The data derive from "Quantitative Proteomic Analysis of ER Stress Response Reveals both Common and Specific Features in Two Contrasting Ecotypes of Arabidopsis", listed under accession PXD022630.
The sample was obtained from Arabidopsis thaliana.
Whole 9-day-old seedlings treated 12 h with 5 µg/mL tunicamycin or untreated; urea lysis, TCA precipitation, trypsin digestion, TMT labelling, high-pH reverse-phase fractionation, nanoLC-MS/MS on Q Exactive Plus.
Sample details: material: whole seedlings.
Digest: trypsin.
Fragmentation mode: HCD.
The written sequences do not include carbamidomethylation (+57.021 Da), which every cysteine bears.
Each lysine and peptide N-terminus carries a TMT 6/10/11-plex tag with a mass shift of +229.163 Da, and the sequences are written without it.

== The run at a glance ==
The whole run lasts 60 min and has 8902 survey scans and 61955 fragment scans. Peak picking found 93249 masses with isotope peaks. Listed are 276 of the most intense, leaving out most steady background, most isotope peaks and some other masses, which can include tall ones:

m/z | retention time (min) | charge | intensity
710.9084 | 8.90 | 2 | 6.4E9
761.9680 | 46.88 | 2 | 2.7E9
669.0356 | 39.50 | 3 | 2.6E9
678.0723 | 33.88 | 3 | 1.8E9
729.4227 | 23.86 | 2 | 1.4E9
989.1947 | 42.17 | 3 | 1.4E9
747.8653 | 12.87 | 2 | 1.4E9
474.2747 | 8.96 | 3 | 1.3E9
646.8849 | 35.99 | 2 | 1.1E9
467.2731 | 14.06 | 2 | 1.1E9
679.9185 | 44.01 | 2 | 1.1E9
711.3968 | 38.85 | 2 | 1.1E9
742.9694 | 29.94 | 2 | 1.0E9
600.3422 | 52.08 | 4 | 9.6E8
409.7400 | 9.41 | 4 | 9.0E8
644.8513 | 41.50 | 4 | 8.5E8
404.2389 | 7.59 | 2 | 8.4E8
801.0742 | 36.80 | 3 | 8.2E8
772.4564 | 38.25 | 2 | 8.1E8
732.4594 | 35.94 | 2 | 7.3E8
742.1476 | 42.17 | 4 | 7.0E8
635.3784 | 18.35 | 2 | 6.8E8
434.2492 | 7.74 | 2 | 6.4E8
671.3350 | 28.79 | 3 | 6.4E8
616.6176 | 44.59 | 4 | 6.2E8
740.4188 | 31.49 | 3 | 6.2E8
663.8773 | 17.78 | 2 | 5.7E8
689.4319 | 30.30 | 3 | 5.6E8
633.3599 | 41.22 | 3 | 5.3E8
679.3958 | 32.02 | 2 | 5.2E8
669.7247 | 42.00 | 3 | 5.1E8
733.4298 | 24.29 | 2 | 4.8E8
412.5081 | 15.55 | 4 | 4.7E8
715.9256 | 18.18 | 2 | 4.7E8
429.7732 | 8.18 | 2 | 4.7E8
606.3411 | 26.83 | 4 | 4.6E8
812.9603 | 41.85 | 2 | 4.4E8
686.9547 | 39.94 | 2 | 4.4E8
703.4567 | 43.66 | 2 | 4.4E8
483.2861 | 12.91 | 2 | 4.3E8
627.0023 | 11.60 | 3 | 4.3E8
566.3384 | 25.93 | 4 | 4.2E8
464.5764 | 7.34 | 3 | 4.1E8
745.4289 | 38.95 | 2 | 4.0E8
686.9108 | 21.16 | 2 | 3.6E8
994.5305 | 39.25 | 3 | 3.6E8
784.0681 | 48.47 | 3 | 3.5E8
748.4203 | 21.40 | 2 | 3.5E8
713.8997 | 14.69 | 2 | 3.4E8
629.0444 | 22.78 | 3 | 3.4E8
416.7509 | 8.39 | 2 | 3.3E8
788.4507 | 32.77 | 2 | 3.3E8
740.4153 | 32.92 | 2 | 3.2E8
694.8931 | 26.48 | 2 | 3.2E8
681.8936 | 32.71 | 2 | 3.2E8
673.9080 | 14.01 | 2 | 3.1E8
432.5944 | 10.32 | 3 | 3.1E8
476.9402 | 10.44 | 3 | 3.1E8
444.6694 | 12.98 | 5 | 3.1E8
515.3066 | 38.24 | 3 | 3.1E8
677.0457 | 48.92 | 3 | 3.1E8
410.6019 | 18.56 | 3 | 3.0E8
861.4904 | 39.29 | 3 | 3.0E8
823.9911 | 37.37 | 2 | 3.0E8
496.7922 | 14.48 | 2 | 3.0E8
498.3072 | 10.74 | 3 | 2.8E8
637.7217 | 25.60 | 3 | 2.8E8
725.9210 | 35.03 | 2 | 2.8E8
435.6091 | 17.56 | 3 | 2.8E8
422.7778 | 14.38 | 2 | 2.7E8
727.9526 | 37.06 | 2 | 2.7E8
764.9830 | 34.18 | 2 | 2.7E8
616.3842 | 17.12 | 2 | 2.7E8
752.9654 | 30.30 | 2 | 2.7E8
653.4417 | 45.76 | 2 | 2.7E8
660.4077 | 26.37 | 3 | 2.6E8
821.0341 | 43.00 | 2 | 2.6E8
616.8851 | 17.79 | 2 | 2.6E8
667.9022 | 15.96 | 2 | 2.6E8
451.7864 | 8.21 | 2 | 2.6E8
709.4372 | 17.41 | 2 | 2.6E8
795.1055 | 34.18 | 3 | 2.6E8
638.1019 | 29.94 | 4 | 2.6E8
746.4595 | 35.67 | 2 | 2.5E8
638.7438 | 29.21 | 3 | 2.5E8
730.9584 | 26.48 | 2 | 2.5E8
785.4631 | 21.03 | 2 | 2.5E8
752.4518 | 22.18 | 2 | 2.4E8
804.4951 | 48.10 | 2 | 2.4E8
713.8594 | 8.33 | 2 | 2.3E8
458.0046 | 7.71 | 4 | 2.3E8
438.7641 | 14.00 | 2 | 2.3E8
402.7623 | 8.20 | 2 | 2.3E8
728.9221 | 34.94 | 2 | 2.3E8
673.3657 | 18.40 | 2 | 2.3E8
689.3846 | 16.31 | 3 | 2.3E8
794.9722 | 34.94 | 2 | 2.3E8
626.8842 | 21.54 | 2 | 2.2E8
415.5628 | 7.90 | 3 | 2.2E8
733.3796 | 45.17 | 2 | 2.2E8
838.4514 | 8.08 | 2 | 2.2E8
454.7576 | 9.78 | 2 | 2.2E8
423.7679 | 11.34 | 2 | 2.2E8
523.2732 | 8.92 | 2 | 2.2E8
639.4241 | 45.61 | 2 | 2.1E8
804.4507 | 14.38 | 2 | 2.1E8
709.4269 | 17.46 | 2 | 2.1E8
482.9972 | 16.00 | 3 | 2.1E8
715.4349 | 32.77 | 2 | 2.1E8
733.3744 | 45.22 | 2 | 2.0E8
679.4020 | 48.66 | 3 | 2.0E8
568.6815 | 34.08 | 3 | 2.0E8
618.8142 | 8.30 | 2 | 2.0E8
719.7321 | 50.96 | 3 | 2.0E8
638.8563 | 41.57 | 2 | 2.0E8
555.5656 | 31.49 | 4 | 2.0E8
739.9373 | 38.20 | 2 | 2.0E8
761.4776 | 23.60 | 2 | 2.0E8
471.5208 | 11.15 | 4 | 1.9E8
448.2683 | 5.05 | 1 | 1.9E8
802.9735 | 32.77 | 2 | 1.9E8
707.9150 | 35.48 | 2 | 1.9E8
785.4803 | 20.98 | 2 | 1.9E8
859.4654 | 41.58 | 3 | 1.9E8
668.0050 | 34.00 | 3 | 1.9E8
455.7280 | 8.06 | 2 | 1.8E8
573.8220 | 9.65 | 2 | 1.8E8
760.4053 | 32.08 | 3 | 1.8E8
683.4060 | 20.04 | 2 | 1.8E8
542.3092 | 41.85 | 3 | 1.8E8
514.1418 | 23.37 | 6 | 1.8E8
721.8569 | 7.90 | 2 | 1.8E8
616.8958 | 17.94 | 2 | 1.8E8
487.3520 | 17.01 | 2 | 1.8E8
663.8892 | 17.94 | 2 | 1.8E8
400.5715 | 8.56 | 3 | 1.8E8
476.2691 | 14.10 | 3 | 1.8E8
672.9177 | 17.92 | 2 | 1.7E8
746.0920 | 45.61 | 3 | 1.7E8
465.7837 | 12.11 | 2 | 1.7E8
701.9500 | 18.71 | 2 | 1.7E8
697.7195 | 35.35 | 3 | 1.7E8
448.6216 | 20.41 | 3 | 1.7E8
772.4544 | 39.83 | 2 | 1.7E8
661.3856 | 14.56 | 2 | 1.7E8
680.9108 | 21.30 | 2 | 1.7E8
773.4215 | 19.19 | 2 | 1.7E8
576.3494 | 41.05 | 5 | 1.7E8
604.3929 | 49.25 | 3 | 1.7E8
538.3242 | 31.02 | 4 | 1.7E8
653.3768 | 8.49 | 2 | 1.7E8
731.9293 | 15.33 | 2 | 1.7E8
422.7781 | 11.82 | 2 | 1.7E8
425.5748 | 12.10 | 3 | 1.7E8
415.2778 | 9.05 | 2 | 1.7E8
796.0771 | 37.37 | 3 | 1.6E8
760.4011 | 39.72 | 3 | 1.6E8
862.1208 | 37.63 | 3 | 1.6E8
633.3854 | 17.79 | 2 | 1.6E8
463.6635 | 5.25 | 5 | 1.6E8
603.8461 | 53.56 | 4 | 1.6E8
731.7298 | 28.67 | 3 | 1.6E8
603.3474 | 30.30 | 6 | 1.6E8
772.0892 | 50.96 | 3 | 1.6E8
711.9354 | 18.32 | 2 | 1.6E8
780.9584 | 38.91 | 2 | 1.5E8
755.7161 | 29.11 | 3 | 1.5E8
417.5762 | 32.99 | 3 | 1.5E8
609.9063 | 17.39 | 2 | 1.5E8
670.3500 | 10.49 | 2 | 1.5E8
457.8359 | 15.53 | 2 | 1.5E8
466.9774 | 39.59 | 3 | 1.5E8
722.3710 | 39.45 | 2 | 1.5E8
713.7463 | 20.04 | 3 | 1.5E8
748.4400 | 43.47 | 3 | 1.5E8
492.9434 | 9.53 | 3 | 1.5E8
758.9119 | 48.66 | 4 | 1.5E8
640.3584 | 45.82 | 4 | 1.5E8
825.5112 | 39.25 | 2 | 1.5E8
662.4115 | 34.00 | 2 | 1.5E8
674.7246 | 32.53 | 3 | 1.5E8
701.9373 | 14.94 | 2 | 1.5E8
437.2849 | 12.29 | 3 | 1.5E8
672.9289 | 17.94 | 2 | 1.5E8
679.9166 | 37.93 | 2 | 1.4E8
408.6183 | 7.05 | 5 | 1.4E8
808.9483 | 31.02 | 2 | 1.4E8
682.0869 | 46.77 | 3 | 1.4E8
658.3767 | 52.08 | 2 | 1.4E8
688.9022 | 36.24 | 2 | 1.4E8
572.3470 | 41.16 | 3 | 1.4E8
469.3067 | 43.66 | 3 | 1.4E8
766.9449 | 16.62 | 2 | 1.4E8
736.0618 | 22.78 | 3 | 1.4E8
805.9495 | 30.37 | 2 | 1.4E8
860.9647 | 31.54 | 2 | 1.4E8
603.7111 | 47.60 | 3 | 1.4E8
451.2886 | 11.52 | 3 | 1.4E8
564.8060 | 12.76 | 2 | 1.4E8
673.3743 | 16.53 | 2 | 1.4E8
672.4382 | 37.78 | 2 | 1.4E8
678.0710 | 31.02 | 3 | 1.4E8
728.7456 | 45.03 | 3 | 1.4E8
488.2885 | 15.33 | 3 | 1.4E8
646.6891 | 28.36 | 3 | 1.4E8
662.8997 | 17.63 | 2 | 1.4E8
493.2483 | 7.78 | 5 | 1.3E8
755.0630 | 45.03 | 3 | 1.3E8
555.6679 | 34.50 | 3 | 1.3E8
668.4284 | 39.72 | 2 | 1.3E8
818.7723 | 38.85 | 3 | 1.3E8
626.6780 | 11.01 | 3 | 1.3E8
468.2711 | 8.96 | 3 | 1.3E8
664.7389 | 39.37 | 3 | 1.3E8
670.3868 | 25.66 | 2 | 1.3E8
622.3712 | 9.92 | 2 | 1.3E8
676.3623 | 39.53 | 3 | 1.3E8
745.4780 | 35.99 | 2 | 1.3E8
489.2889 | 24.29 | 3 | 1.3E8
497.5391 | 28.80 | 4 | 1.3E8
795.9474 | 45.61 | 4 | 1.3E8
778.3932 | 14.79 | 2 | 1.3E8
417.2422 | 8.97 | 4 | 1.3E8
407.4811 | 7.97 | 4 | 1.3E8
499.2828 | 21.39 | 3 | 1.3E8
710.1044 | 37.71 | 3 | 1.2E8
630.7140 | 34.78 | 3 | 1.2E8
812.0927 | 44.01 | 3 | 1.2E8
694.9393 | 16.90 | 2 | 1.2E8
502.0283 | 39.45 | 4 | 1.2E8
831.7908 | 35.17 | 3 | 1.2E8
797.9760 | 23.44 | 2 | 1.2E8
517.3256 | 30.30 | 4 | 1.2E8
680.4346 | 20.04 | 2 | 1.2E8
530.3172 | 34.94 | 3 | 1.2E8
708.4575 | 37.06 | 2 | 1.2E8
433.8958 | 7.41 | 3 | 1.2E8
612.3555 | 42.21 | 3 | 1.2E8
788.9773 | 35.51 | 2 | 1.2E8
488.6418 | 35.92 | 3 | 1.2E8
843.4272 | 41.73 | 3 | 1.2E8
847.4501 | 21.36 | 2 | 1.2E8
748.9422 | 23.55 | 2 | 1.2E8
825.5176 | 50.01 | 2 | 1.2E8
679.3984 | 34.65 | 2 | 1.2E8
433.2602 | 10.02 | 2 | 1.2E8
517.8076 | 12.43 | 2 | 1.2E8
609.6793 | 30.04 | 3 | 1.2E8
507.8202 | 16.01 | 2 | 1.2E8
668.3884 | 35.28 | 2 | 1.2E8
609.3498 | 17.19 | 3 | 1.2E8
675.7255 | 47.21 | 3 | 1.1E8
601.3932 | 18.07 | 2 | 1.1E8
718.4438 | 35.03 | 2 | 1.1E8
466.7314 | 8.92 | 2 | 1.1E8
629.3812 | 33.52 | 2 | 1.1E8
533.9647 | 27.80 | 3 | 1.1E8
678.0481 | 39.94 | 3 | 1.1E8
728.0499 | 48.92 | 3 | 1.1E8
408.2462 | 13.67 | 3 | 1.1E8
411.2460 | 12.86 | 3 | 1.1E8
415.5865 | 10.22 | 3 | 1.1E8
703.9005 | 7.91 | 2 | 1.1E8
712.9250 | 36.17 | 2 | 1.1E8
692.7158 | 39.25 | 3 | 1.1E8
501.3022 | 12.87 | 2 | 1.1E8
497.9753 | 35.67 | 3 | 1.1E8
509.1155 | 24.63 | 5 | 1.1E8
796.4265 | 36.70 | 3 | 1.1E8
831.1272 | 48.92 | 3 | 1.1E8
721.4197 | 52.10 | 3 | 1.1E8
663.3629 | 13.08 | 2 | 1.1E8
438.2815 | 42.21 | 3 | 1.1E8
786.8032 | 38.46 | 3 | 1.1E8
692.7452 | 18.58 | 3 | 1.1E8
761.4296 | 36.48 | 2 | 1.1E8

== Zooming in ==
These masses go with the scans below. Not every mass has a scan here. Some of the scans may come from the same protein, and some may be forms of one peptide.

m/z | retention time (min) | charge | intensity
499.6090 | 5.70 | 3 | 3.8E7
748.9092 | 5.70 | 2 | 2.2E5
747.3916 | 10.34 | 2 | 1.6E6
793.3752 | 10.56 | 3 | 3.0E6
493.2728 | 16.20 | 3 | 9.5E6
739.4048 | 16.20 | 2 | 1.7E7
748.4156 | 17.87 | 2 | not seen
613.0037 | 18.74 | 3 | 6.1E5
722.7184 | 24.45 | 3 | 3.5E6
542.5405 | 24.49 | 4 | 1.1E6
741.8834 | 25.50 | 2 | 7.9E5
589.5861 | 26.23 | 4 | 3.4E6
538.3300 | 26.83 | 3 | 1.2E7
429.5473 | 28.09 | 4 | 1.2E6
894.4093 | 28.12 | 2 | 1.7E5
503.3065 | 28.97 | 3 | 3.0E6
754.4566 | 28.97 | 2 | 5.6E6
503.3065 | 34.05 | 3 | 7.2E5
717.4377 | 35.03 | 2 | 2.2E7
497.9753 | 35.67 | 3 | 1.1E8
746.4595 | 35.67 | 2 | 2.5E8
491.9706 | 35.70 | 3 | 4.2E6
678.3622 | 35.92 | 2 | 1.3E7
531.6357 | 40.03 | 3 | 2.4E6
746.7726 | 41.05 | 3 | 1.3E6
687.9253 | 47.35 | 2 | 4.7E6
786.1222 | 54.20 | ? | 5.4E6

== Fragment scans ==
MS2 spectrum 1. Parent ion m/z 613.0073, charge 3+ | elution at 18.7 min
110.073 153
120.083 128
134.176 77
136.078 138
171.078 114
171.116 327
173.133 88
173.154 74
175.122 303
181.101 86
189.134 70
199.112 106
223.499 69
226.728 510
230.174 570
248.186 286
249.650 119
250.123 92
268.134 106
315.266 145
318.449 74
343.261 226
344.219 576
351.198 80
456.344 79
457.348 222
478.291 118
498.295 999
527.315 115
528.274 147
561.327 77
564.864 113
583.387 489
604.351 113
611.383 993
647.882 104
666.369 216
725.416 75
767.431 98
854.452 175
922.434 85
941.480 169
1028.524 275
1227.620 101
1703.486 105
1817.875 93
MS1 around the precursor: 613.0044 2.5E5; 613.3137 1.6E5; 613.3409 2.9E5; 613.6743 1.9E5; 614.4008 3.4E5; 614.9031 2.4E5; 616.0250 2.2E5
Peaks accounted for:
- 175.122: y1
- 478.291: y4
- 666.369: y6
- 767.431: y7
- 854.452: y8
- 941.480: y9
- 1028.524: y10
- 344.219: b1
- 498.295: b3
- 611.383: b4
- 561.327: y5-H2O
- 583.387: a4
- 171.116: int GI
- 181.101: int PT-H2O
- 199.112: int PT
- 120.083: immonium F
- 230.174: cleaved tag
First choice: NPGIPTSSSTSTGFVR (very high, 99%)

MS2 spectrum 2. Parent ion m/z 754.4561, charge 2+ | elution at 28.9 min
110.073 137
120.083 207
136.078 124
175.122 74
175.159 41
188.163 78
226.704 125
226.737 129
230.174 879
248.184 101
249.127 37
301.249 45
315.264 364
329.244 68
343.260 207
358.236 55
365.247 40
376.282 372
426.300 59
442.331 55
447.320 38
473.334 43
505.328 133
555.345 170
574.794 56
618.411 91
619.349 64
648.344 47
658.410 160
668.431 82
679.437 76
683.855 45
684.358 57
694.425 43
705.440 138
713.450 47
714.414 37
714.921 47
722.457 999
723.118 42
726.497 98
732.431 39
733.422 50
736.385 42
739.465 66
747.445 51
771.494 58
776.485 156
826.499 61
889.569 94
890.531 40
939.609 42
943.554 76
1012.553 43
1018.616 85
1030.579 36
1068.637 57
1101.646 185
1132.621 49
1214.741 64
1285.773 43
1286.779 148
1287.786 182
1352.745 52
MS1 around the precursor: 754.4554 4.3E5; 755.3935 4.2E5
Peaks accounted for:
- 376.282: y1
- 505.328: y2
- 618.411: y3
- 705.440: y4
- 776.485: y5
- 889.569: y6
- 1018.616: y7
- 343.260: b1
- 619.349: b3
- 732.431: b4
- 1132.621: b8
- 1101.646: y8-CH4SO
- 426.300: b2-CH4SO
- 555.345: b3-CH4SO
- 668.431: b4-CH4SO
- 714.414: b4-H2O
- 739.465: b5-CH4SO
- 826.499: b6-CH4SO
- 1068.637: b8-CH4SO
- 315.264: a1
- 722.457: precursor-CH4SO^2
- 230.174: cleaved tag
First choice: IM(ox)EIASLEK (very high, 99%)

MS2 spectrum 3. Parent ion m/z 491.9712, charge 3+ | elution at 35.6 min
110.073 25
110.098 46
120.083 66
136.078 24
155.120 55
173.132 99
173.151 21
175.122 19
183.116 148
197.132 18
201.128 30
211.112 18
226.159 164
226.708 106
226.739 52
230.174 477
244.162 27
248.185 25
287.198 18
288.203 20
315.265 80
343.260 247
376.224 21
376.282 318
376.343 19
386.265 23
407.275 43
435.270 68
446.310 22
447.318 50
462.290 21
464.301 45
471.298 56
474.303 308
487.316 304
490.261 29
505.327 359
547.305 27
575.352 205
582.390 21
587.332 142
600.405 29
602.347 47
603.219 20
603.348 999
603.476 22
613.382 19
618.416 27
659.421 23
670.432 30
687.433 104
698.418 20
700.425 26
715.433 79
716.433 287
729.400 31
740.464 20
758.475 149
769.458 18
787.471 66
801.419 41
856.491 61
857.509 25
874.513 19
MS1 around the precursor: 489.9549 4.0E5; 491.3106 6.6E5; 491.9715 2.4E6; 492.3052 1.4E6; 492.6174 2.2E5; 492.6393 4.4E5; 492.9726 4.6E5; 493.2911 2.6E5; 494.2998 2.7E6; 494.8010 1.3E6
Against scan 2, this peptide measures about 34.01 Da lighter. Shared peaks include that scan's b1, y1, y2 and y3.
Peaks accounted for:
- 376.282: y1
- 505.327: y2
- 618.416: y3
- 687.433: y4
- 758.475: y5
- 343.260: b1
- 474.303: b2
- 603.348: b3
- 716.433: b4
- 787.471: b5
- 856.491: b6
- 487.316: y2-H2O
- 244.162: y2-H2O^2
- 600.405: y3-H2O
- 740.464: y5-H2O
- 698.418: b4-H2O
- 769.458: b5-H2O
- 315.265: a1
- 446.310: a2
- 575.352: a3
- 155.120: int S(-h2o)L-CO
- 183.116: int S(-h2o)L
- 230.174: cleaved tag
First choice: IMEIAS(-h2o)LEK (moderate, 70%); or IMEIASLE(-h2o)K (very low, 15%); or none of these (very low, 15%)
Positional isomers that this scan does not fully resolve.

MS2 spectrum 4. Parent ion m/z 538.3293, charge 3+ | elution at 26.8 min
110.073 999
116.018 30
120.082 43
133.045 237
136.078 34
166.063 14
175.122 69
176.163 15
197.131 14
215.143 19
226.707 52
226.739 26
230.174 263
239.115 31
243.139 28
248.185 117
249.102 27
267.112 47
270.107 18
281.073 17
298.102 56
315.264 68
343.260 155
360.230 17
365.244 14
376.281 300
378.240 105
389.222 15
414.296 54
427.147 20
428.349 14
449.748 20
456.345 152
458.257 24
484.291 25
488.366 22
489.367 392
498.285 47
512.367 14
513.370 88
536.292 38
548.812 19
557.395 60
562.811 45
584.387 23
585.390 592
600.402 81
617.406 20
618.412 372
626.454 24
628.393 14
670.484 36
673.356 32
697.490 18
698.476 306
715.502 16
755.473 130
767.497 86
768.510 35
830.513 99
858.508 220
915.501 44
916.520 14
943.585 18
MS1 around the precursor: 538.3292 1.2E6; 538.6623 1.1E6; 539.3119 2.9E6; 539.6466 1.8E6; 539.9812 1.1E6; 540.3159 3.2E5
Peaks accounted for:
- 376.281: y1
- 489.367: y2
- 618.412: y3
- 755.473: y4
- 378.240: y4^2
- 915.501: y5
- 458.257: y5^2
- 343.260: b1
- 456.345: b2
- 585.390: b3
- 698.476: b4
- 858.508: b5
- 498.285: b6^2
- 562.811: b7^2
- 600.402: y3-H2O
- 449.748: y5-NH3^2
- 315.264: a1
- 428.349: a2
- 557.395: a3
- 670.484: a4
- 830.513: a5
- 215.143: int IE-CO
- 239.115: int HE-CO
- 243.139: int IE
- 249.102: int HE-H2O
- 267.112: int HE
- 270.107: int CH-CO
- 298.102: int CH
- 427.147: int CHE
- 110.073: immonium H
- 133.045: immonium C(cam)
- 230.174: cleaved tag
- 916.520: y5+i
First choice: IIEICHELK (very high, 99%)
Looks chimeric with: LAVITTDHFVDR (3+, m/z 539.31): y1 175.122, y3 389.222, b2 414.296, b3 513.370, y4 536.292, b4 626.454, y5 673.356, b7 943.585

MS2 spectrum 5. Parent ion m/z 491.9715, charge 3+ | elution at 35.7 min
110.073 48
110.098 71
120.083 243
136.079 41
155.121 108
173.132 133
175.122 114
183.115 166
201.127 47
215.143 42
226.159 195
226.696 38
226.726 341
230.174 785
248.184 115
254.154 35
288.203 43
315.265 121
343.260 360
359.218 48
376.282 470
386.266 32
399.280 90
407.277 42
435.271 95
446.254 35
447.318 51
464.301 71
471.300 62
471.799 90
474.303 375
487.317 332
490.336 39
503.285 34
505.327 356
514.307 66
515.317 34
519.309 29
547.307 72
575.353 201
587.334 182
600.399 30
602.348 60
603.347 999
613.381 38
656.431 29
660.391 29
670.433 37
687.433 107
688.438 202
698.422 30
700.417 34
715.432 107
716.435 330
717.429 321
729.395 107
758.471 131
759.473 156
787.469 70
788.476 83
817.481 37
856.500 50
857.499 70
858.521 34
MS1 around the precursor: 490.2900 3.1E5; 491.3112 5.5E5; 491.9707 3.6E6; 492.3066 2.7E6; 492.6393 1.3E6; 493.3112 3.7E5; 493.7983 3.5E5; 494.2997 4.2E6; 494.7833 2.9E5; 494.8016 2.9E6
Against scan 2, this peptide measures about 34.00 Da lighter. Recurring here: that scan's b1, y1 and y2.
Peaks accounted for:
- 376.282: y1
- 505.327: y2
- 687.433: y4
- 758.471: y5
- 343.260: b1
- 474.303: b2
- 603.347: b3
- 716.435: b4
- 787.469: b5
- 856.500: b6
- 487.317: y2-H2O
- 600.399: y3-H2O
- 698.422: b4-H2O
- 315.265: a1
- 575.353: a3
- 688.438: a4
- 759.473: a5
- 155.121: int S(-h2o)L-CO
- 183.115: int S(-h2o)L
- 254.154: int IAS(-h2o)
- 230.174: cleaved tag
First choice: IMEIAS(-h2o)LEK (moderate, 75%); or IMEIASLE(-h2o)K (very low, 5%); or none of these (very low, 20%)
Positional isomers that this scan does not fully resolve.

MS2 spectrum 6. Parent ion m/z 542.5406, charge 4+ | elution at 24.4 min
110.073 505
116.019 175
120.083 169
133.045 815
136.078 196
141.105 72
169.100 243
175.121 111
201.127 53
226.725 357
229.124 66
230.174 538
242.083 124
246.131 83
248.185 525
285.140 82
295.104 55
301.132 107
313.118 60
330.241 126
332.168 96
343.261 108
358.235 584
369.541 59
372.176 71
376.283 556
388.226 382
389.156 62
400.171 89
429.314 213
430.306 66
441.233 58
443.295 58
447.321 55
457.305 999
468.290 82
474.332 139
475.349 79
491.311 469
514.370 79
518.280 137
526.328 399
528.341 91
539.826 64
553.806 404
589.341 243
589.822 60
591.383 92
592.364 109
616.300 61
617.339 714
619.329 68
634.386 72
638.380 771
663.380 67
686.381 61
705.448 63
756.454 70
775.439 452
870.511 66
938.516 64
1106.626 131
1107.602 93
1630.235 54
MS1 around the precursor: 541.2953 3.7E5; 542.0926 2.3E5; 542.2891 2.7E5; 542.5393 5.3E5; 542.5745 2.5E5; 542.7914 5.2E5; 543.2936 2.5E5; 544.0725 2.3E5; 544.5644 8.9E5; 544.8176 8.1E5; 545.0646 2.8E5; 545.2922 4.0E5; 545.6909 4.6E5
Peaks accounted for:
- 376.283: y1
- 491.311: y2
- 638.380: y3
- 775.439: y4
- 388.226: y4^2
- 938.516: y5
- 553.806: y7^2
- 369.541: y7^3
- 441.233: y10^3
- 358.235: b2
- 457.305: b3
- 617.339: b4
- 330.241: a2
- 429.314: a3
- 589.341: a4
- 141.105: int AP-CO
- 169.100: int AP
- 201.127: int LD-CO
- 229.124: int LD
- 285.140: int HF
- 301.132: int YH
- 332.168: int PAY
- 372.176: int AYH
- 389.156: int CLD
- 400.171: int HFD
- 616.300: int PAYHF
- 110.073: immonium H
- 120.083: immonium F
- 133.045: immonium C(cam)
- 136.078: immonium Y
- 230.174: cleaved tag
First choice: GAVCLDGSAPAYHFDK with an M+1 precursor (very high, 99%)

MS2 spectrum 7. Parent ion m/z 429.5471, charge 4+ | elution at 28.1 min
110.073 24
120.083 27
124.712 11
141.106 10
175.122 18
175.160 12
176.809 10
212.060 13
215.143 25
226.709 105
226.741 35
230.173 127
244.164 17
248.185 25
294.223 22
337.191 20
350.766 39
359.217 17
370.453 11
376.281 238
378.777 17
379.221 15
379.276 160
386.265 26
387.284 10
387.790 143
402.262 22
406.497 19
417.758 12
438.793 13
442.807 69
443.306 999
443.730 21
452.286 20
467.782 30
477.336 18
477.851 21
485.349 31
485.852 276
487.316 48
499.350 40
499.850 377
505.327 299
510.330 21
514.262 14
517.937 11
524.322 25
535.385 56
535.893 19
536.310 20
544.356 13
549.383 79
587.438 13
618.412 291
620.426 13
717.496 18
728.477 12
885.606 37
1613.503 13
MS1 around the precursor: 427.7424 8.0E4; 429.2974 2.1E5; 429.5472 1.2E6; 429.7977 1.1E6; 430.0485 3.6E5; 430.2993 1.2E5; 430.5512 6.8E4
Peaks accounted for:
- 376.281: y1
- 505.327: y2
- 618.412: y3
- 587.438: b1
- 294.223: b1^2
- 350.766: b2^2
- 379.276: b3^2
- 885.606: b4
- 443.306: b4^2
- 499.850: b5^2
- 549.383: b6^2
- 487.316: y2-H2O
- 244.164: y2-H2O^2
- 230.173: cleaved tag
First choice: KLGQLVLEK (very high, 99%)

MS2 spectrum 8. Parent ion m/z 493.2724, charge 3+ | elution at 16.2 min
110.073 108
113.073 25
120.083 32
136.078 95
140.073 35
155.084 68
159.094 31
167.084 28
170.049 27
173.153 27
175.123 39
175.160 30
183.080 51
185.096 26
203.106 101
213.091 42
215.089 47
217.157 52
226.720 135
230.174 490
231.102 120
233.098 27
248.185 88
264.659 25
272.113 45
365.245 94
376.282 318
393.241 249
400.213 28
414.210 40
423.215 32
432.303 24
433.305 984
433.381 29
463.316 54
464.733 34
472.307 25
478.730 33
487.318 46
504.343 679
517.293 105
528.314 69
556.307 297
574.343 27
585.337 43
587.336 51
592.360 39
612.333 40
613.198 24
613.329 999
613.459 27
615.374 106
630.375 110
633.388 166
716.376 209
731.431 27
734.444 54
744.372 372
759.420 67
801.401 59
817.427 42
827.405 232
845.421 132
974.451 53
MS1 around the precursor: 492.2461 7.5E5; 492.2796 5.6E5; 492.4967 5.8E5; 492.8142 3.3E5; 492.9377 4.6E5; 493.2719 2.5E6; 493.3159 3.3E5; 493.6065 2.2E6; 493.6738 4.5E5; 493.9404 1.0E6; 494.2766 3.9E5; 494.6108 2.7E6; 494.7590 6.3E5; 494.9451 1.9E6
Peaks accounted for:
- 376.282: y1
- 433.305: y2
- 217.157: y2^2
- 504.343: y3
- 633.388: y4
- 734.444: y5
- 393.241: b1
- 556.307: b2
- 613.329: b3
- 744.372: b4
- 845.421: b5
- 487.318: y3-NH3
- 615.374: y4-H2O
- 827.405: b5-H2O
- 365.245: a1
- 528.314: a2
- 585.337: a3
- 716.376: a4
- 817.427: a5
- 203.106: int TE-CO
- 213.091: int TE-H2O
- 215.089: int MT-H2O
- 231.102: int TE
- 233.098: int MT
- 136.078: immonium Y
- 230.174: cleaved tag
First choice: YYGMTEAGK (very high, 99%)

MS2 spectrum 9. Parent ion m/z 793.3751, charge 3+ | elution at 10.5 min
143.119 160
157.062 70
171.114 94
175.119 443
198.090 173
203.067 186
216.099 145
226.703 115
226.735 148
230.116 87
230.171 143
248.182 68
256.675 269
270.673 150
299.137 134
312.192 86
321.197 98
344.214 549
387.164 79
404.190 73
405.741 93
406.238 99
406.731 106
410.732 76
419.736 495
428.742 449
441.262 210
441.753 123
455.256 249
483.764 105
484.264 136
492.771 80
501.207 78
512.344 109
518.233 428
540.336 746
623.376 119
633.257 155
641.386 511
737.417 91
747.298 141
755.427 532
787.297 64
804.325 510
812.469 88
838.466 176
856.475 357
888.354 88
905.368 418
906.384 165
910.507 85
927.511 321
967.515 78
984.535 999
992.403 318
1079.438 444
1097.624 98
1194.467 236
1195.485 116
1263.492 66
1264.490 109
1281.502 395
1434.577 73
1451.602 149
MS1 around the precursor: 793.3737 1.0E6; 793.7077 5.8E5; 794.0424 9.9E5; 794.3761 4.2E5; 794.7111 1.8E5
Peaks accounted for:
- 175.119: y1
- 404.190: y3
- 518.233: y4
- 633.257: y5
- 747.298: y6
- 804.325: y7
- 905.368: y8
- 992.403: y9
- 1079.438: y10
- 1194.467: y11
- 1281.502: y12
- 1451.602: y14
- 344.214: b1
- 540.336: b3
- 641.386: b4
- 755.427: b5
- 856.475: b6
- 927.511: b7
- 984.535: b8
- 1097.624: b9
- 387.164: y3-NH3
- 501.207: y4-NH3
- 787.297: y7-NH3
- 888.354: y8-NH3
- 1263.492: y12-H2O
- 1434.577: y14-NH3
- 623.376: b4-H2O
- 737.417: b5-H2O
- 838.466: b6-H2O
- 967.515: b8-NH3
- 512.344: a3
- 143.119: int GL-CO
- 171.114: int GL
- 198.090: int TN-H2O
- 203.067: int SD
- 216.099: int TN
- 230.116: int TAG
- 230.171: cleaved tag
- 906.384: y8+i
- 1195.485: y11+i
First choice: NPVTNTAGLSDSSTGNDNNDR (high, 90%)

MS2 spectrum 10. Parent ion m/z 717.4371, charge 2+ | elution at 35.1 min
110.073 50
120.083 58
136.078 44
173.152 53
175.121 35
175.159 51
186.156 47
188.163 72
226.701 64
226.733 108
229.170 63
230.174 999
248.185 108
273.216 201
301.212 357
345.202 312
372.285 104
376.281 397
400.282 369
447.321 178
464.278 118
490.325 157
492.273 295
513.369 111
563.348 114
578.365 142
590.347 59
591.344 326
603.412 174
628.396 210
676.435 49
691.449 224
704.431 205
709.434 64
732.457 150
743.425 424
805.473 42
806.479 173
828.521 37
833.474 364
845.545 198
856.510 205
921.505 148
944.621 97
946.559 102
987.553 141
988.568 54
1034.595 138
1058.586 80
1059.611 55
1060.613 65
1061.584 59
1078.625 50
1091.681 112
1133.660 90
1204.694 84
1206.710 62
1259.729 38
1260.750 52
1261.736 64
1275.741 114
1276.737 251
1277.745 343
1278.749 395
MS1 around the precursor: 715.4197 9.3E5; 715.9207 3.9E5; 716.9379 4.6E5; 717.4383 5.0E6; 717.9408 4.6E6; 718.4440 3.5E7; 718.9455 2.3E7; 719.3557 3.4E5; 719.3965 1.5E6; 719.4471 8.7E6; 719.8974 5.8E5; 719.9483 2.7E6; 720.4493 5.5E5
Peaks accounted for:
- 376.281: y1
- 447.321: y2
- 578.365: y3
- 691.449: y4
- 806.479: y5
- 921.505: y6
- 1034.595: y7
- 1133.660: y8
- 301.212: b1
- 400.282: b2
- 513.369: b3
- 628.396: b4
- 743.425: b5
- 856.510: b6
- 987.553: b7
- 1058.586: b8
- 273.216: a1
- 372.285: a2
- 828.521: a6
- 230.174: cleaved tag
- 988.568: b7+i
First choice: AVIDDLMAK (very high, 99%)

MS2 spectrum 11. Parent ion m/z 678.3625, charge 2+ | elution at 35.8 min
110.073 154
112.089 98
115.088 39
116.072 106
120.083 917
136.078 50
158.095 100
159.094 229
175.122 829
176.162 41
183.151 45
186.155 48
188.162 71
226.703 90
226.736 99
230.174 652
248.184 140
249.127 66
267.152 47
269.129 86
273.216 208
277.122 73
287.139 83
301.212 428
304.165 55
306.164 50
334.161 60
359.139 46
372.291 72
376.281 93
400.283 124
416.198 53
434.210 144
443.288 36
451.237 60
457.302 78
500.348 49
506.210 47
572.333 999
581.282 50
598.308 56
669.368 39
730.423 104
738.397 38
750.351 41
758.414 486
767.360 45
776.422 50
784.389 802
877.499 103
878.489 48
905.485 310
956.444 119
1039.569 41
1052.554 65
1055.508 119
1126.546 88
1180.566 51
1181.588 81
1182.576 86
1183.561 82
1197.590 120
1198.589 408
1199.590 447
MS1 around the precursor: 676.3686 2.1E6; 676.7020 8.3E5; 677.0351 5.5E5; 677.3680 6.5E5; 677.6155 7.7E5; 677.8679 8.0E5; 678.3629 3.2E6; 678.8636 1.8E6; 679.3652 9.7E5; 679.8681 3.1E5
Peaks accounted for:
- 175.122: y1
- 304.165: y2
- 451.237: y3
- 598.308: y4
- 784.389: y5
- 956.444: y7
- 1055.508: y8
- 301.212: b1
- 400.283: b2
- 457.302: b3
- 572.333: b4
- 758.414: b5
- 905.485: b6
- 1052.554: b7
- 1181.588: b8
- 158.095: y1-NH3
- 287.139: y2-NH3
- 434.210: y3-NH3
- 581.282: y4-NH3
- 767.360: y5-NH3
- 273.216: a1
- 372.291: a2
- 730.423: a5
- 877.499: a6
- 249.127: int FE-CO
- 277.122: int FE
- 306.164: int WF-CO
- 334.161: int WF
- 359.139: int GDW
- 506.210: int GDWF
- 112.089: immonium R-NH3
- 120.083: immonium F
- 159.094: immonium W
- 230.174: cleaved tag
- 878.489: a6+i
- 1182.576: b8+i
- 1183.561: b8+2i
First choice: AVGDWFFER (very high, 99%)

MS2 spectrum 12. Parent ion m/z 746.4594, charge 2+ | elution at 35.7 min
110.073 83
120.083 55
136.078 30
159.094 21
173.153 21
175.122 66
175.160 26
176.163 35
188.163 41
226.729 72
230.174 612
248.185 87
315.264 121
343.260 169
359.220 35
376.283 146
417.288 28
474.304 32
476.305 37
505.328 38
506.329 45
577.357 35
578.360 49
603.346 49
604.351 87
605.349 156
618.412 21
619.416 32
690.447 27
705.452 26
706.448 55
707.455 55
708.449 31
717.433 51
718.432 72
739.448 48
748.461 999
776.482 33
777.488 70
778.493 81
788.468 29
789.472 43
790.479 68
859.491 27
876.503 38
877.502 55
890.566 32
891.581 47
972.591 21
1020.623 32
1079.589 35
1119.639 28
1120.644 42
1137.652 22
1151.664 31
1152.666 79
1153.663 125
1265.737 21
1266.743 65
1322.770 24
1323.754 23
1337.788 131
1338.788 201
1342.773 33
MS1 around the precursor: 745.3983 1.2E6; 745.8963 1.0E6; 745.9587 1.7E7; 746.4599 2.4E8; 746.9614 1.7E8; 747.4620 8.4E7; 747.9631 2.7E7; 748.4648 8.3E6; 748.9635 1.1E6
Compared with scan 2, the neutral mass is about 15.99 Da lighter. Shared peaks include that scan's b1, y1, y2, y3, y4 and y5. Moved by the same mass: that scan's b3 to 603.346.
Peaks accounted for:
- 376.283: y1
- 505.328: y2
- 618.412: y3
- 705.452: y4
- 776.482: y5
- 343.260: b1
- 474.304: b2
- 603.346: b3
- 315.264: a1
- 230.174: cleaved tag
First choice: IMEIASLEK (high, 90%)

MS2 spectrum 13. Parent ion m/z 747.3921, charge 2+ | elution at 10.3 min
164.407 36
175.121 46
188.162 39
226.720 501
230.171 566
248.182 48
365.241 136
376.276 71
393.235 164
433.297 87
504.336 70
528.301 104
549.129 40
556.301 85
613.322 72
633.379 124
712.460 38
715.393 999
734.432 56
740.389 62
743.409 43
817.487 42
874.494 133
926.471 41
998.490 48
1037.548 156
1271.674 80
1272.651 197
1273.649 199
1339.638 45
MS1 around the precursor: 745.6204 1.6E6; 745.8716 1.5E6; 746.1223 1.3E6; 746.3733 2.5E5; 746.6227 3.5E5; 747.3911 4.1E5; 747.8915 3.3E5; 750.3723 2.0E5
Relative to scan 8, this peptide measures about 15.97 Da heavier. The peaks in common include scan 8's b1, b2, b3, y1, y2, y3, y4 and y5.
Peaks accounted for:
- 376.276: y1
- 433.297: y2
- 504.336: y3
- 633.379: y4
- 734.432: y5
- 393.235: b1
- 556.301: b2
- 613.322: b3
- 874.494: y7-CH4SO
- 1037.548: y8-CH4SO
- 365.241: a1
- 528.301: a2
- 715.393: precursor-CH4SO^2
- 230.171: cleaved tag
First choice: YYGM(ox)TEAGK (high, 90%)

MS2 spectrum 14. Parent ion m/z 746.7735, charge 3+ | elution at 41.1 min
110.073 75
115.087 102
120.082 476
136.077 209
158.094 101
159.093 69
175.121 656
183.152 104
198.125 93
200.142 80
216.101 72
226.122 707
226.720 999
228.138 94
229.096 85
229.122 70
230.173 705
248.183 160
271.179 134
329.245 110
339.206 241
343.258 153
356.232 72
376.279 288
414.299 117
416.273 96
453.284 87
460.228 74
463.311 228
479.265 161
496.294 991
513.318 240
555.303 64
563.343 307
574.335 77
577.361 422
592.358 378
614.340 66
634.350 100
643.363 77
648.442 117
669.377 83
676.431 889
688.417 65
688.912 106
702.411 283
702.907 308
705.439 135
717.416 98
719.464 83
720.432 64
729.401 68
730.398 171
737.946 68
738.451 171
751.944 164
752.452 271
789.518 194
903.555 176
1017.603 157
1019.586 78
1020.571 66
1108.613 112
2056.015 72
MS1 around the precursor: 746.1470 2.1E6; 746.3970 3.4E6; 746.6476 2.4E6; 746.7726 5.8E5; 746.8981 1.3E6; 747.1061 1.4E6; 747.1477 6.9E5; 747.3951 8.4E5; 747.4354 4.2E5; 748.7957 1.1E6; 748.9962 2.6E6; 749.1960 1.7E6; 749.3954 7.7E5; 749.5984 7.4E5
Peaks accounted for:
- 376.279: y1
- 463.311: y2
- 592.358: y3
- 705.439: y4
- 1108.613: y8
- 329.245: b1
- 416.273: b2
- 563.343: b3
- 676.431: b4
- 789.518: b5
- 903.555: b6
- 1017.603: b7
- 574.335: y3-H2O
- 688.417: y4-NH3
- 648.442: a4
- 120.082: immonium F
- 230.173: cleaved tag
First choice: VSFIINNISTTNIESK (very high, 99%)

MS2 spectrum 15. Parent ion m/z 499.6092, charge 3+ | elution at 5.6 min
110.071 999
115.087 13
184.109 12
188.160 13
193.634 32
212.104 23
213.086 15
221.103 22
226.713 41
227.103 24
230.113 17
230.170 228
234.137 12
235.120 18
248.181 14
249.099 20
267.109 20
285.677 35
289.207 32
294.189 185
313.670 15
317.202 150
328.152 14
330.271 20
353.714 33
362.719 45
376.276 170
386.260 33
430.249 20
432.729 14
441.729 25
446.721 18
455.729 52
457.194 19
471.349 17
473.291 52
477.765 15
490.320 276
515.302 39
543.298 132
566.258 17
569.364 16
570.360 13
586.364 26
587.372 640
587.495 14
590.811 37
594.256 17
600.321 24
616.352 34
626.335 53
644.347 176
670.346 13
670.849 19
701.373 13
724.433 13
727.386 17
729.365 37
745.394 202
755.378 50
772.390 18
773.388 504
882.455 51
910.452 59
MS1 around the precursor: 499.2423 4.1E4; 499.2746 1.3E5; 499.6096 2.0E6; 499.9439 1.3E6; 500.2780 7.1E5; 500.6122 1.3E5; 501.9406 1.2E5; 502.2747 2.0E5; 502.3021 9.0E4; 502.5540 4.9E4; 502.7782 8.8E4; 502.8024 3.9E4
Peaks accounted for:
- 376.276: y1
- 490.320: y2
- 587.372: y3
- 294.189: y3^2
- 724.433: y4
- 362.719: y4^2
- 477.765: y6^2
- 590.811: y8^2
- 317.202: b1
- 543.298: b3
- 644.347: b4
- 773.388: b5
- 910.452: b6
- 455.729: b6^2
- 473.291: y2-NH3
- 569.364: y3-H2O
- 285.677: y3-NH3^2
- 626.335: b4-H2O
- 755.378: b5-H2O
- 446.721: b6-H2O^2
- 289.207: a1
- 386.260: a2
- 515.302: a3
- 616.352: a4
- 745.394: a5
- 882.455: a6
- 184.109: int PN-CO
- 212.104: int PN
- 227.103: int PE
- 235.120: int HP
- 249.099: int EH-H2O
- 267.109: int EH
- 328.152: int PET
- 457.194: int PETE
- 594.256: int PETEH
- 110.071: immonium H
- 230.170: cleaved tag
First choice: SPETEHPNK (high, 90%)

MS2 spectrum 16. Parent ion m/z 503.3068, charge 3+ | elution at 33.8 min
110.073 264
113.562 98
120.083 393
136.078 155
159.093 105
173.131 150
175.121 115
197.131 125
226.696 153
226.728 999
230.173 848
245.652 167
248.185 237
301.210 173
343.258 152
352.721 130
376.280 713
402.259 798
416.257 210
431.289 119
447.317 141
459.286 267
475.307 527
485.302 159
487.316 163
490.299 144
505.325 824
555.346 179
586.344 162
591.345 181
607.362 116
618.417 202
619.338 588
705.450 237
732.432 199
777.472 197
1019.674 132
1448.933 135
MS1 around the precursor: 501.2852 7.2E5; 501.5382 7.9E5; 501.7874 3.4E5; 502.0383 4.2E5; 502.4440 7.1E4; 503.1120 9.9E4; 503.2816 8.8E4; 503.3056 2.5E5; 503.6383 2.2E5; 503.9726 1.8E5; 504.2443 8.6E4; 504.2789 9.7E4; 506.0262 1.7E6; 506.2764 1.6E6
Same neutral mass as scan 2, in a different charge state, but 5 min later. The peaks in common include that scan's b1, b3, b4, y1, y2, y3 and y4.
Peaks accounted for:
- 376.280: y1
- 505.325: y2
- 618.417: y3
- 705.450: y4
- 343.258: b1
- 490.299: b2
- 619.338: b3
- 732.432: b4
- 487.316: y2-H2O
- 555.346: b3-CH4SO
- 591.345: a3
- 230.173: cleaved tag
First choice: IM(ox)EIASLEK (very high, 99%)

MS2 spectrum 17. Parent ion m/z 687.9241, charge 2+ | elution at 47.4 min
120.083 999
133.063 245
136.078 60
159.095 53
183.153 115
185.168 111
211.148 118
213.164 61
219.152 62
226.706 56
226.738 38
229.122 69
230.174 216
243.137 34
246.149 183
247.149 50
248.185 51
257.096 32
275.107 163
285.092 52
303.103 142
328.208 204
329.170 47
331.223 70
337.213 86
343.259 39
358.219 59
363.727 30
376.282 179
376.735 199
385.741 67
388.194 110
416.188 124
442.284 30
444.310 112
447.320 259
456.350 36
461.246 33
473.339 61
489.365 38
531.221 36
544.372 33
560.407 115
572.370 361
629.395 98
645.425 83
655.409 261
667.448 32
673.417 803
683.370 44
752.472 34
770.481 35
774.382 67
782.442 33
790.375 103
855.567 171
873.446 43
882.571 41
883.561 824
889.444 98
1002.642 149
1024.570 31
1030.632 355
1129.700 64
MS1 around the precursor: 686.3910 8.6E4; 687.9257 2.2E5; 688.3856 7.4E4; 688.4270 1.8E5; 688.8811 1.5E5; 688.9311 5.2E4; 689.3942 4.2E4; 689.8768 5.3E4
Peaks accounted for:
- 133.063: y1
- 246.149: y2
- 331.223: b1
- 444.310: b2
- 572.370: b3
- 673.417: b4
- 770.481: b5
- 883.561: b6
- 1030.632: b7
- 1129.700: b8
- 229.122: y2-NH3
- 655.409: b4-H2O
- 544.372: a3
- 645.425: a4
- 855.567: a6
- 1002.642: a7
- 183.153: int PL-CO
- 185.168: int VI-CO
- 211.148: int PL
- 213.164: int VI
- 219.152: int FV-CO
- 247.149: int FV
- 358.219: int PLF
- 120.083: immonium F
- 230.174: cleaved tag
First choice: TLQTPLFVIN (very high, 99%)

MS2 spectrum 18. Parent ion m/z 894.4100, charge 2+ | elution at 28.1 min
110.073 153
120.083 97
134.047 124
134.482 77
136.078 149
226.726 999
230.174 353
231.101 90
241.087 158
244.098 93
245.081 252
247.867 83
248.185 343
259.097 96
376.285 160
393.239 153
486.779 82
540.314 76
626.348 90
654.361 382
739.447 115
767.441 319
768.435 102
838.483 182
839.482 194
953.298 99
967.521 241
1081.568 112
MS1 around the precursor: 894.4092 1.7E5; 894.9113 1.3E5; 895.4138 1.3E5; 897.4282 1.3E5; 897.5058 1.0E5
Peaks accounted for:
- 134.047: y1
- 393.239: b1
- 540.314: b2
- 654.361: b3
- 767.441: b4
- 838.483: b5
- 967.521: b6
- 1081.568: b7
- 245.081: y2-H2O
- 739.447: a4
- 231.101: int EE-CO
- 241.087: int EE-H2O
- 244.098: int EN
- 259.097: int EE
- 120.083: immonium F
- 136.078: immonium Y
- 230.174: cleaved tag
- 768.435: b4+i
- 839.482: b5+i
First choice: YFNIAENEGEEED (very high, 99%)

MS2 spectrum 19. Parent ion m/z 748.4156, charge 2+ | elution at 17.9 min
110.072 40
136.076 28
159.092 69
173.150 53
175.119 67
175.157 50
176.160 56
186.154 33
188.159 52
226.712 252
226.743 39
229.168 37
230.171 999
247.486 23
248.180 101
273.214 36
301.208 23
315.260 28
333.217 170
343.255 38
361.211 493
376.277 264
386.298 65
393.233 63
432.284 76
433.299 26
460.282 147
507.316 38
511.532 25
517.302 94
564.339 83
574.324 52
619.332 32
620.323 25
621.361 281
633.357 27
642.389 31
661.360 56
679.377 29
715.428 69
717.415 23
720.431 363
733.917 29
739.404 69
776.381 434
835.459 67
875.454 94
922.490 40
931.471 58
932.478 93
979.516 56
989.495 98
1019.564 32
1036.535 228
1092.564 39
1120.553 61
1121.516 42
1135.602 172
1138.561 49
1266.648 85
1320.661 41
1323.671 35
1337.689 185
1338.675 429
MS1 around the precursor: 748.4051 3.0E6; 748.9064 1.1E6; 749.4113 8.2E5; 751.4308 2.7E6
Peaks accounted for:
- 376.277: y1
- 507.316: y2
- 564.339: y3
- 621.361: y4
- 720.431: y5
- 835.459: y6
- 922.490: y7
- 979.516: y8
- 1036.535: y9
- 1135.602: y10
- 361.211: b1
- 460.282: b2
- 517.302: b3
- 574.324: b4
- 661.360: b5
- 776.381: b6
- 875.454: b7
- 932.478: b8
- 989.495: b9
- 333.217: a1
- 432.284: a2
- 633.357: a5
- 739.404: precursor-H2O^2
- 230.171: cleaved tag
First choice: MVGGSDVGGMK (very high, 99%)

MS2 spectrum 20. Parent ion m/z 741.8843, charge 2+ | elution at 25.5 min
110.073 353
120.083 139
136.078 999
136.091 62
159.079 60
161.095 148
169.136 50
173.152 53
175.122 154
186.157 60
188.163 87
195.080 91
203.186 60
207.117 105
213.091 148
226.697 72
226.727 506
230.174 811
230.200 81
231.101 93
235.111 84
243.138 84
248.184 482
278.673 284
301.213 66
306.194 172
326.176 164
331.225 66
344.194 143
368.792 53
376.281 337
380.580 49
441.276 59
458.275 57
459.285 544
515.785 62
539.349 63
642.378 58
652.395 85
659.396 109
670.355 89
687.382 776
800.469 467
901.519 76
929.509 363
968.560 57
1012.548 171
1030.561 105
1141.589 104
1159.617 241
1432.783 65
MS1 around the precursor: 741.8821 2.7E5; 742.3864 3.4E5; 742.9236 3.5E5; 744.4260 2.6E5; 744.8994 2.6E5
Peaks accounted for:
- 161.095: y2
- 331.225: b1
- 459.285: b2
- 687.382: b4
- 800.469: b5
- 929.509: b6
- 1030.561: b7
- 1159.617: b8
- 441.276: b2-H2O
- 670.355: b4-NH3
- 1012.548: b7-H2O
- 1141.589: b8-H2O
- 659.396: a4
- 901.519: a6
- 207.117: int YA-CO
- 213.091: int ET-H2O
- 231.101: int ET
- 235.111: int YA
- 243.138: int LE
- 136.078: immonium Y
- 230.174: cleaved tag
First choice: TQPMLETEYAA (very high, 99%)

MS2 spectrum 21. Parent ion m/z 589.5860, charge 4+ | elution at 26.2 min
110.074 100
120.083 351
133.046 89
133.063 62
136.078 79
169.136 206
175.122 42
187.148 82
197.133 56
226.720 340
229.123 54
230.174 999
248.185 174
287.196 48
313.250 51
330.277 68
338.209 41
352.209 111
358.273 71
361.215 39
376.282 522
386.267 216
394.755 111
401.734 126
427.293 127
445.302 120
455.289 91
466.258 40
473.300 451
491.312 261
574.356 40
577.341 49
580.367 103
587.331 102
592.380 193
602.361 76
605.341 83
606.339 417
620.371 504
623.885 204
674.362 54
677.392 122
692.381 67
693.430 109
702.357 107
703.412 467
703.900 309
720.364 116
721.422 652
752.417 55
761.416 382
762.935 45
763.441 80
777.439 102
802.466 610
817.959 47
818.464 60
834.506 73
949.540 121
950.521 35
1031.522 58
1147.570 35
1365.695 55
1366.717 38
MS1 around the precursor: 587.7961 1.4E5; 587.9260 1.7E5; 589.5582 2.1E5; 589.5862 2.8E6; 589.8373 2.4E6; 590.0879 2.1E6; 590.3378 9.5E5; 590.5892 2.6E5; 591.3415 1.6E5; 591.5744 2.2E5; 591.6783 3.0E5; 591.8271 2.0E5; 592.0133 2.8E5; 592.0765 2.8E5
Peaks accounted for:
- 376.282: y1
- 491.312: y2
- 606.339: y3
- 802.466: y5
- 401.734: y5^2
- 580.367: y6^2
- 623.885: y7^2
- 703.900: y8^2
- 761.416: y9^2
- 817.959: y10^2
- 287.196: b1
- 386.267: b2
- 473.300: b3
- 620.371: b4
- 721.422: b5
- 834.506: b6
- 949.540: b7
- 777.439: b10^2
- 752.417: y9-H2O^2
- 455.289: b3-H2O
- 602.361: b4-H2O
- 703.412: b5-H2O
- 358.273: a2
- 445.302: a3
- 592.380: a4
- 693.430: a5
- 169.136: int PV-CO
- 197.133: int PV
- 229.123: int ID
- 587.331: int CSK-H2O
- 605.341: int CSK
- 720.364: int DCSK
- 120.083: immonium F
- 133.046: immonium C(cam)
- 230.174: cleaved tag
- 818.464: y10^2+i
First choice: GVSFTIDCSKPVDDK (very high, 99%)

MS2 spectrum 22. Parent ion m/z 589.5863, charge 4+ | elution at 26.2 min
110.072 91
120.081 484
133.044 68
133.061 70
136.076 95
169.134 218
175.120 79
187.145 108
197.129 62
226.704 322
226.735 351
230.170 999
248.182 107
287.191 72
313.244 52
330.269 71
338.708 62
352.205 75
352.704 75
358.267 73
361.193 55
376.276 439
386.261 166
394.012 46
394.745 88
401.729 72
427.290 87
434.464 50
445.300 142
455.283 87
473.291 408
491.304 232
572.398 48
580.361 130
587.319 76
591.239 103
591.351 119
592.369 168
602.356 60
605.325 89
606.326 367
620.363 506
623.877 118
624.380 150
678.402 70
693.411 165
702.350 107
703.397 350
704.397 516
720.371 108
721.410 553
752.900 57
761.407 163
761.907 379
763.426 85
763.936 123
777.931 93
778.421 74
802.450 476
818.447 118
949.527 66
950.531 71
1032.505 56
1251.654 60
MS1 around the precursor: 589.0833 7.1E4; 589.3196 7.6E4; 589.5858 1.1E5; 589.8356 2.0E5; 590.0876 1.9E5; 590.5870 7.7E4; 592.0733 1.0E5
Same precursor as scan 21 and at about the same time. Shared peaks include scan 21's y1, y2, y3, y5, y5^2, y6^2, y7^2 and y9^2.
Peaks accounted for:
- 376.276: y1
- 491.304: y2
- 606.326: y3
- 802.450: y5
- 401.729: y5^2
- 580.361: y6^2
- 623.877: y7^2
- 761.407: y9^2
- 287.191: b1
- 386.261: b2
- 473.291: b3
- 620.363: b4
- 721.410: b5
- 949.527: b7
- 752.900: y9-NH3^2
- 455.283: b3-H2O
- 602.356: b4-H2O
- 703.397: b5-H2O
- 358.267: a2
- 445.300: a3
- 592.369: a4
- 693.411: a5
- 169.134: int PV-CO
- 197.129: int PV
- 587.319: int CSK-H2O
- 605.325: int CSK
- 120.081: immonium F
- 133.044: immonium C(cam)
- 230.170: cleaved tag
- 624.380: y7^2+i
- 950.531: b7+i
First choice: GVSFTIDCSKPVDDK (very high, 99%)

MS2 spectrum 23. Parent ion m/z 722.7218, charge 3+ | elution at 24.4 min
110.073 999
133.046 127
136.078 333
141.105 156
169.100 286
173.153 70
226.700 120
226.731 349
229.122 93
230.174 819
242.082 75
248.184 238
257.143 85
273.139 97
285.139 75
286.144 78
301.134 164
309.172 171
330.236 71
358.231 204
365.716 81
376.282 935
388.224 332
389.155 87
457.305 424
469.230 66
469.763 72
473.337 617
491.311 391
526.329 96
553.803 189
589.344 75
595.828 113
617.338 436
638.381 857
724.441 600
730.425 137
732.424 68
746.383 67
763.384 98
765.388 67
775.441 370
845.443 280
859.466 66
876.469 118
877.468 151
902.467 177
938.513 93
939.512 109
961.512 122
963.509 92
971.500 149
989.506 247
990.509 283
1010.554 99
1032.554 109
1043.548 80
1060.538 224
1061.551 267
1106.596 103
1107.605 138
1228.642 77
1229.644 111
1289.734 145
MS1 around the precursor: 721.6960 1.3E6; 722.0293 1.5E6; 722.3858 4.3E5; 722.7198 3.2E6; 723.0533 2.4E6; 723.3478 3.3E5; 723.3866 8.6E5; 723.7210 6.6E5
Peaks accounted for:
- 376.282: y1
- 491.311: y2
- 638.381: y3
- 775.441: y4
- 388.224: y4^2
- 938.513: y5
- 469.763: y5^2
- 1106.596: y7
- 553.803: y7^2
- 358.231: b2
- 457.305: b3
- 617.338: b4
- 730.425: b5
- 845.443: b6
- 902.467: b7
- 989.506: b8
- 1060.538: b9
- 1228.642: b11
- 971.500: b8-H2O
- 330.236: a2
- 589.344: a4
- 961.512: a8
- 1032.554: a9
- 141.105: int AP-CO
- 169.100: int AP
- 229.122: int LD
- 257.143: int HF-CO
- 273.139: int YH-CO
- 285.139: int HF
- 286.144: int LDG
- 301.134: int YH
- 389.155: int CLD
- 469.230: int PAYH
- 110.073: immonium H
- 133.046: immonium C(cam)
- 136.078: immonium Y
- 230.174: cleaved tag
- 939.512: y5+i
- 990.509: b8+i
- 1061.551: b9+i
- 1107.605: y7+i
- 1229.644: b11+i
First choice: GAVCLDGSAPAYHFDK (very high, 99%)

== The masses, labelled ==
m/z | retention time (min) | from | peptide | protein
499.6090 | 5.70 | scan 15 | SPETEHPNK | CAD9
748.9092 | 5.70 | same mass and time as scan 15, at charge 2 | SPETEHPNK | CAD9
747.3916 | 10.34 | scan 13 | YYGM(ox)TEAGK | CAD9
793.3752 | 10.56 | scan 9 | NPVTNTAGLSDSSTGNDNNDR | NOT1
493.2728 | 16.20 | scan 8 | YYGMTEAGK | CAD9
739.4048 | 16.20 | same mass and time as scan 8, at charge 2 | YYGMTEAGK | CAD9
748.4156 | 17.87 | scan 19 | MVGGSDVGGMK | CAD9
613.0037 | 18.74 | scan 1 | NPGIPTSSSTSTGFVR | NOT1
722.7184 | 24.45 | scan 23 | GAVCLDGSAPAYHFDK | PAE11 (or a close relative)
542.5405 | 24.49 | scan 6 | GAVCLDGSAPAYHFDK with an M+1 precursor | PAE11 (or a close relative)
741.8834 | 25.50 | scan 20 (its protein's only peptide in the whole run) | TQPMLETEYAA | Transmembrane protein, (DUF1191) (Q8L9G2) (rests on one peptide)
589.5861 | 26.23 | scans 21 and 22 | GVSFTIDCSKPVDDK | RPL22B (or a close relative)
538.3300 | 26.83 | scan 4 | IIEICHELK | NOT1
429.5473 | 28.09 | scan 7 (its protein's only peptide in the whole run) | KLGQLVLEK | IBI1 (or a close relative) (rests on one peptide)
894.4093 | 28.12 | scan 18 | YFNIAENEGEEED | RPL22B
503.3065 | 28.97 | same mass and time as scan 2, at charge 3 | IM(ox)EIASLEK | RPL22B (or a close relative)
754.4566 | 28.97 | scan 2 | IM(ox)EIASLEK | RPL22B (or a close relative)
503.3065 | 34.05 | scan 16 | IM(ox)EIASLEK | RPL22B (or a close relative)
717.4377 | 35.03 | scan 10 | AVIDDLMAK | PAE11
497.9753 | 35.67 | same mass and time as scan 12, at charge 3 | IMEIASLEK | RPL22B (or a close relative)
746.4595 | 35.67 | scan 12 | IMEIASLEK | RPL22B (or a close relative)
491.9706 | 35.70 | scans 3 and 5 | IMEIAS(-h2o)LEK (site uncertain) | RPL22B (or a close relative)
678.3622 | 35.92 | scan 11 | AVGDWFFER | PAE11
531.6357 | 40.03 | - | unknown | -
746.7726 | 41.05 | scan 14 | VSFIINNISTTNIESK | NOT1
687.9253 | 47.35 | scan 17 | TLQTPLFVIN | PAE11
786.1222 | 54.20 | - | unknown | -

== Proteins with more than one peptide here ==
- Scans 1, 4, 9 and 14: 4 peptides of Transcription regulator (NOT1, F4HVV6). These scans cover residues 576-584, 950-965, 1006-1021 and 1854-1874 of its 2431 residues.
- Scans 2, 3, 5, 12, 16, 18, 21 and 22: 3 peptides of Large ribosomal subunit protein eL22z (RPL22B, Q9M9W1). These scans cover residues 15-38 and 112-124 of its 124 residues. 2 of the peptides could also come from a close relative.
- Scans 6, 10, 11, 17 and 23: 4 peptides of Pectin acetylesterase 11 (PAE11, Q9FH82). These scans cover residues 36-51, 149-157, 254-263 and 359-367 of its 391 residues. 1 of the peptides could also come from a close relative.
- Scans 8, 13, 15 and 19: 3 peptides of Probable cinnamyl alcohol dehydrogenase 9 (CAD9, P42734). These scans cover residues 4-12, 177-185 and 297-307 of its 360 residues.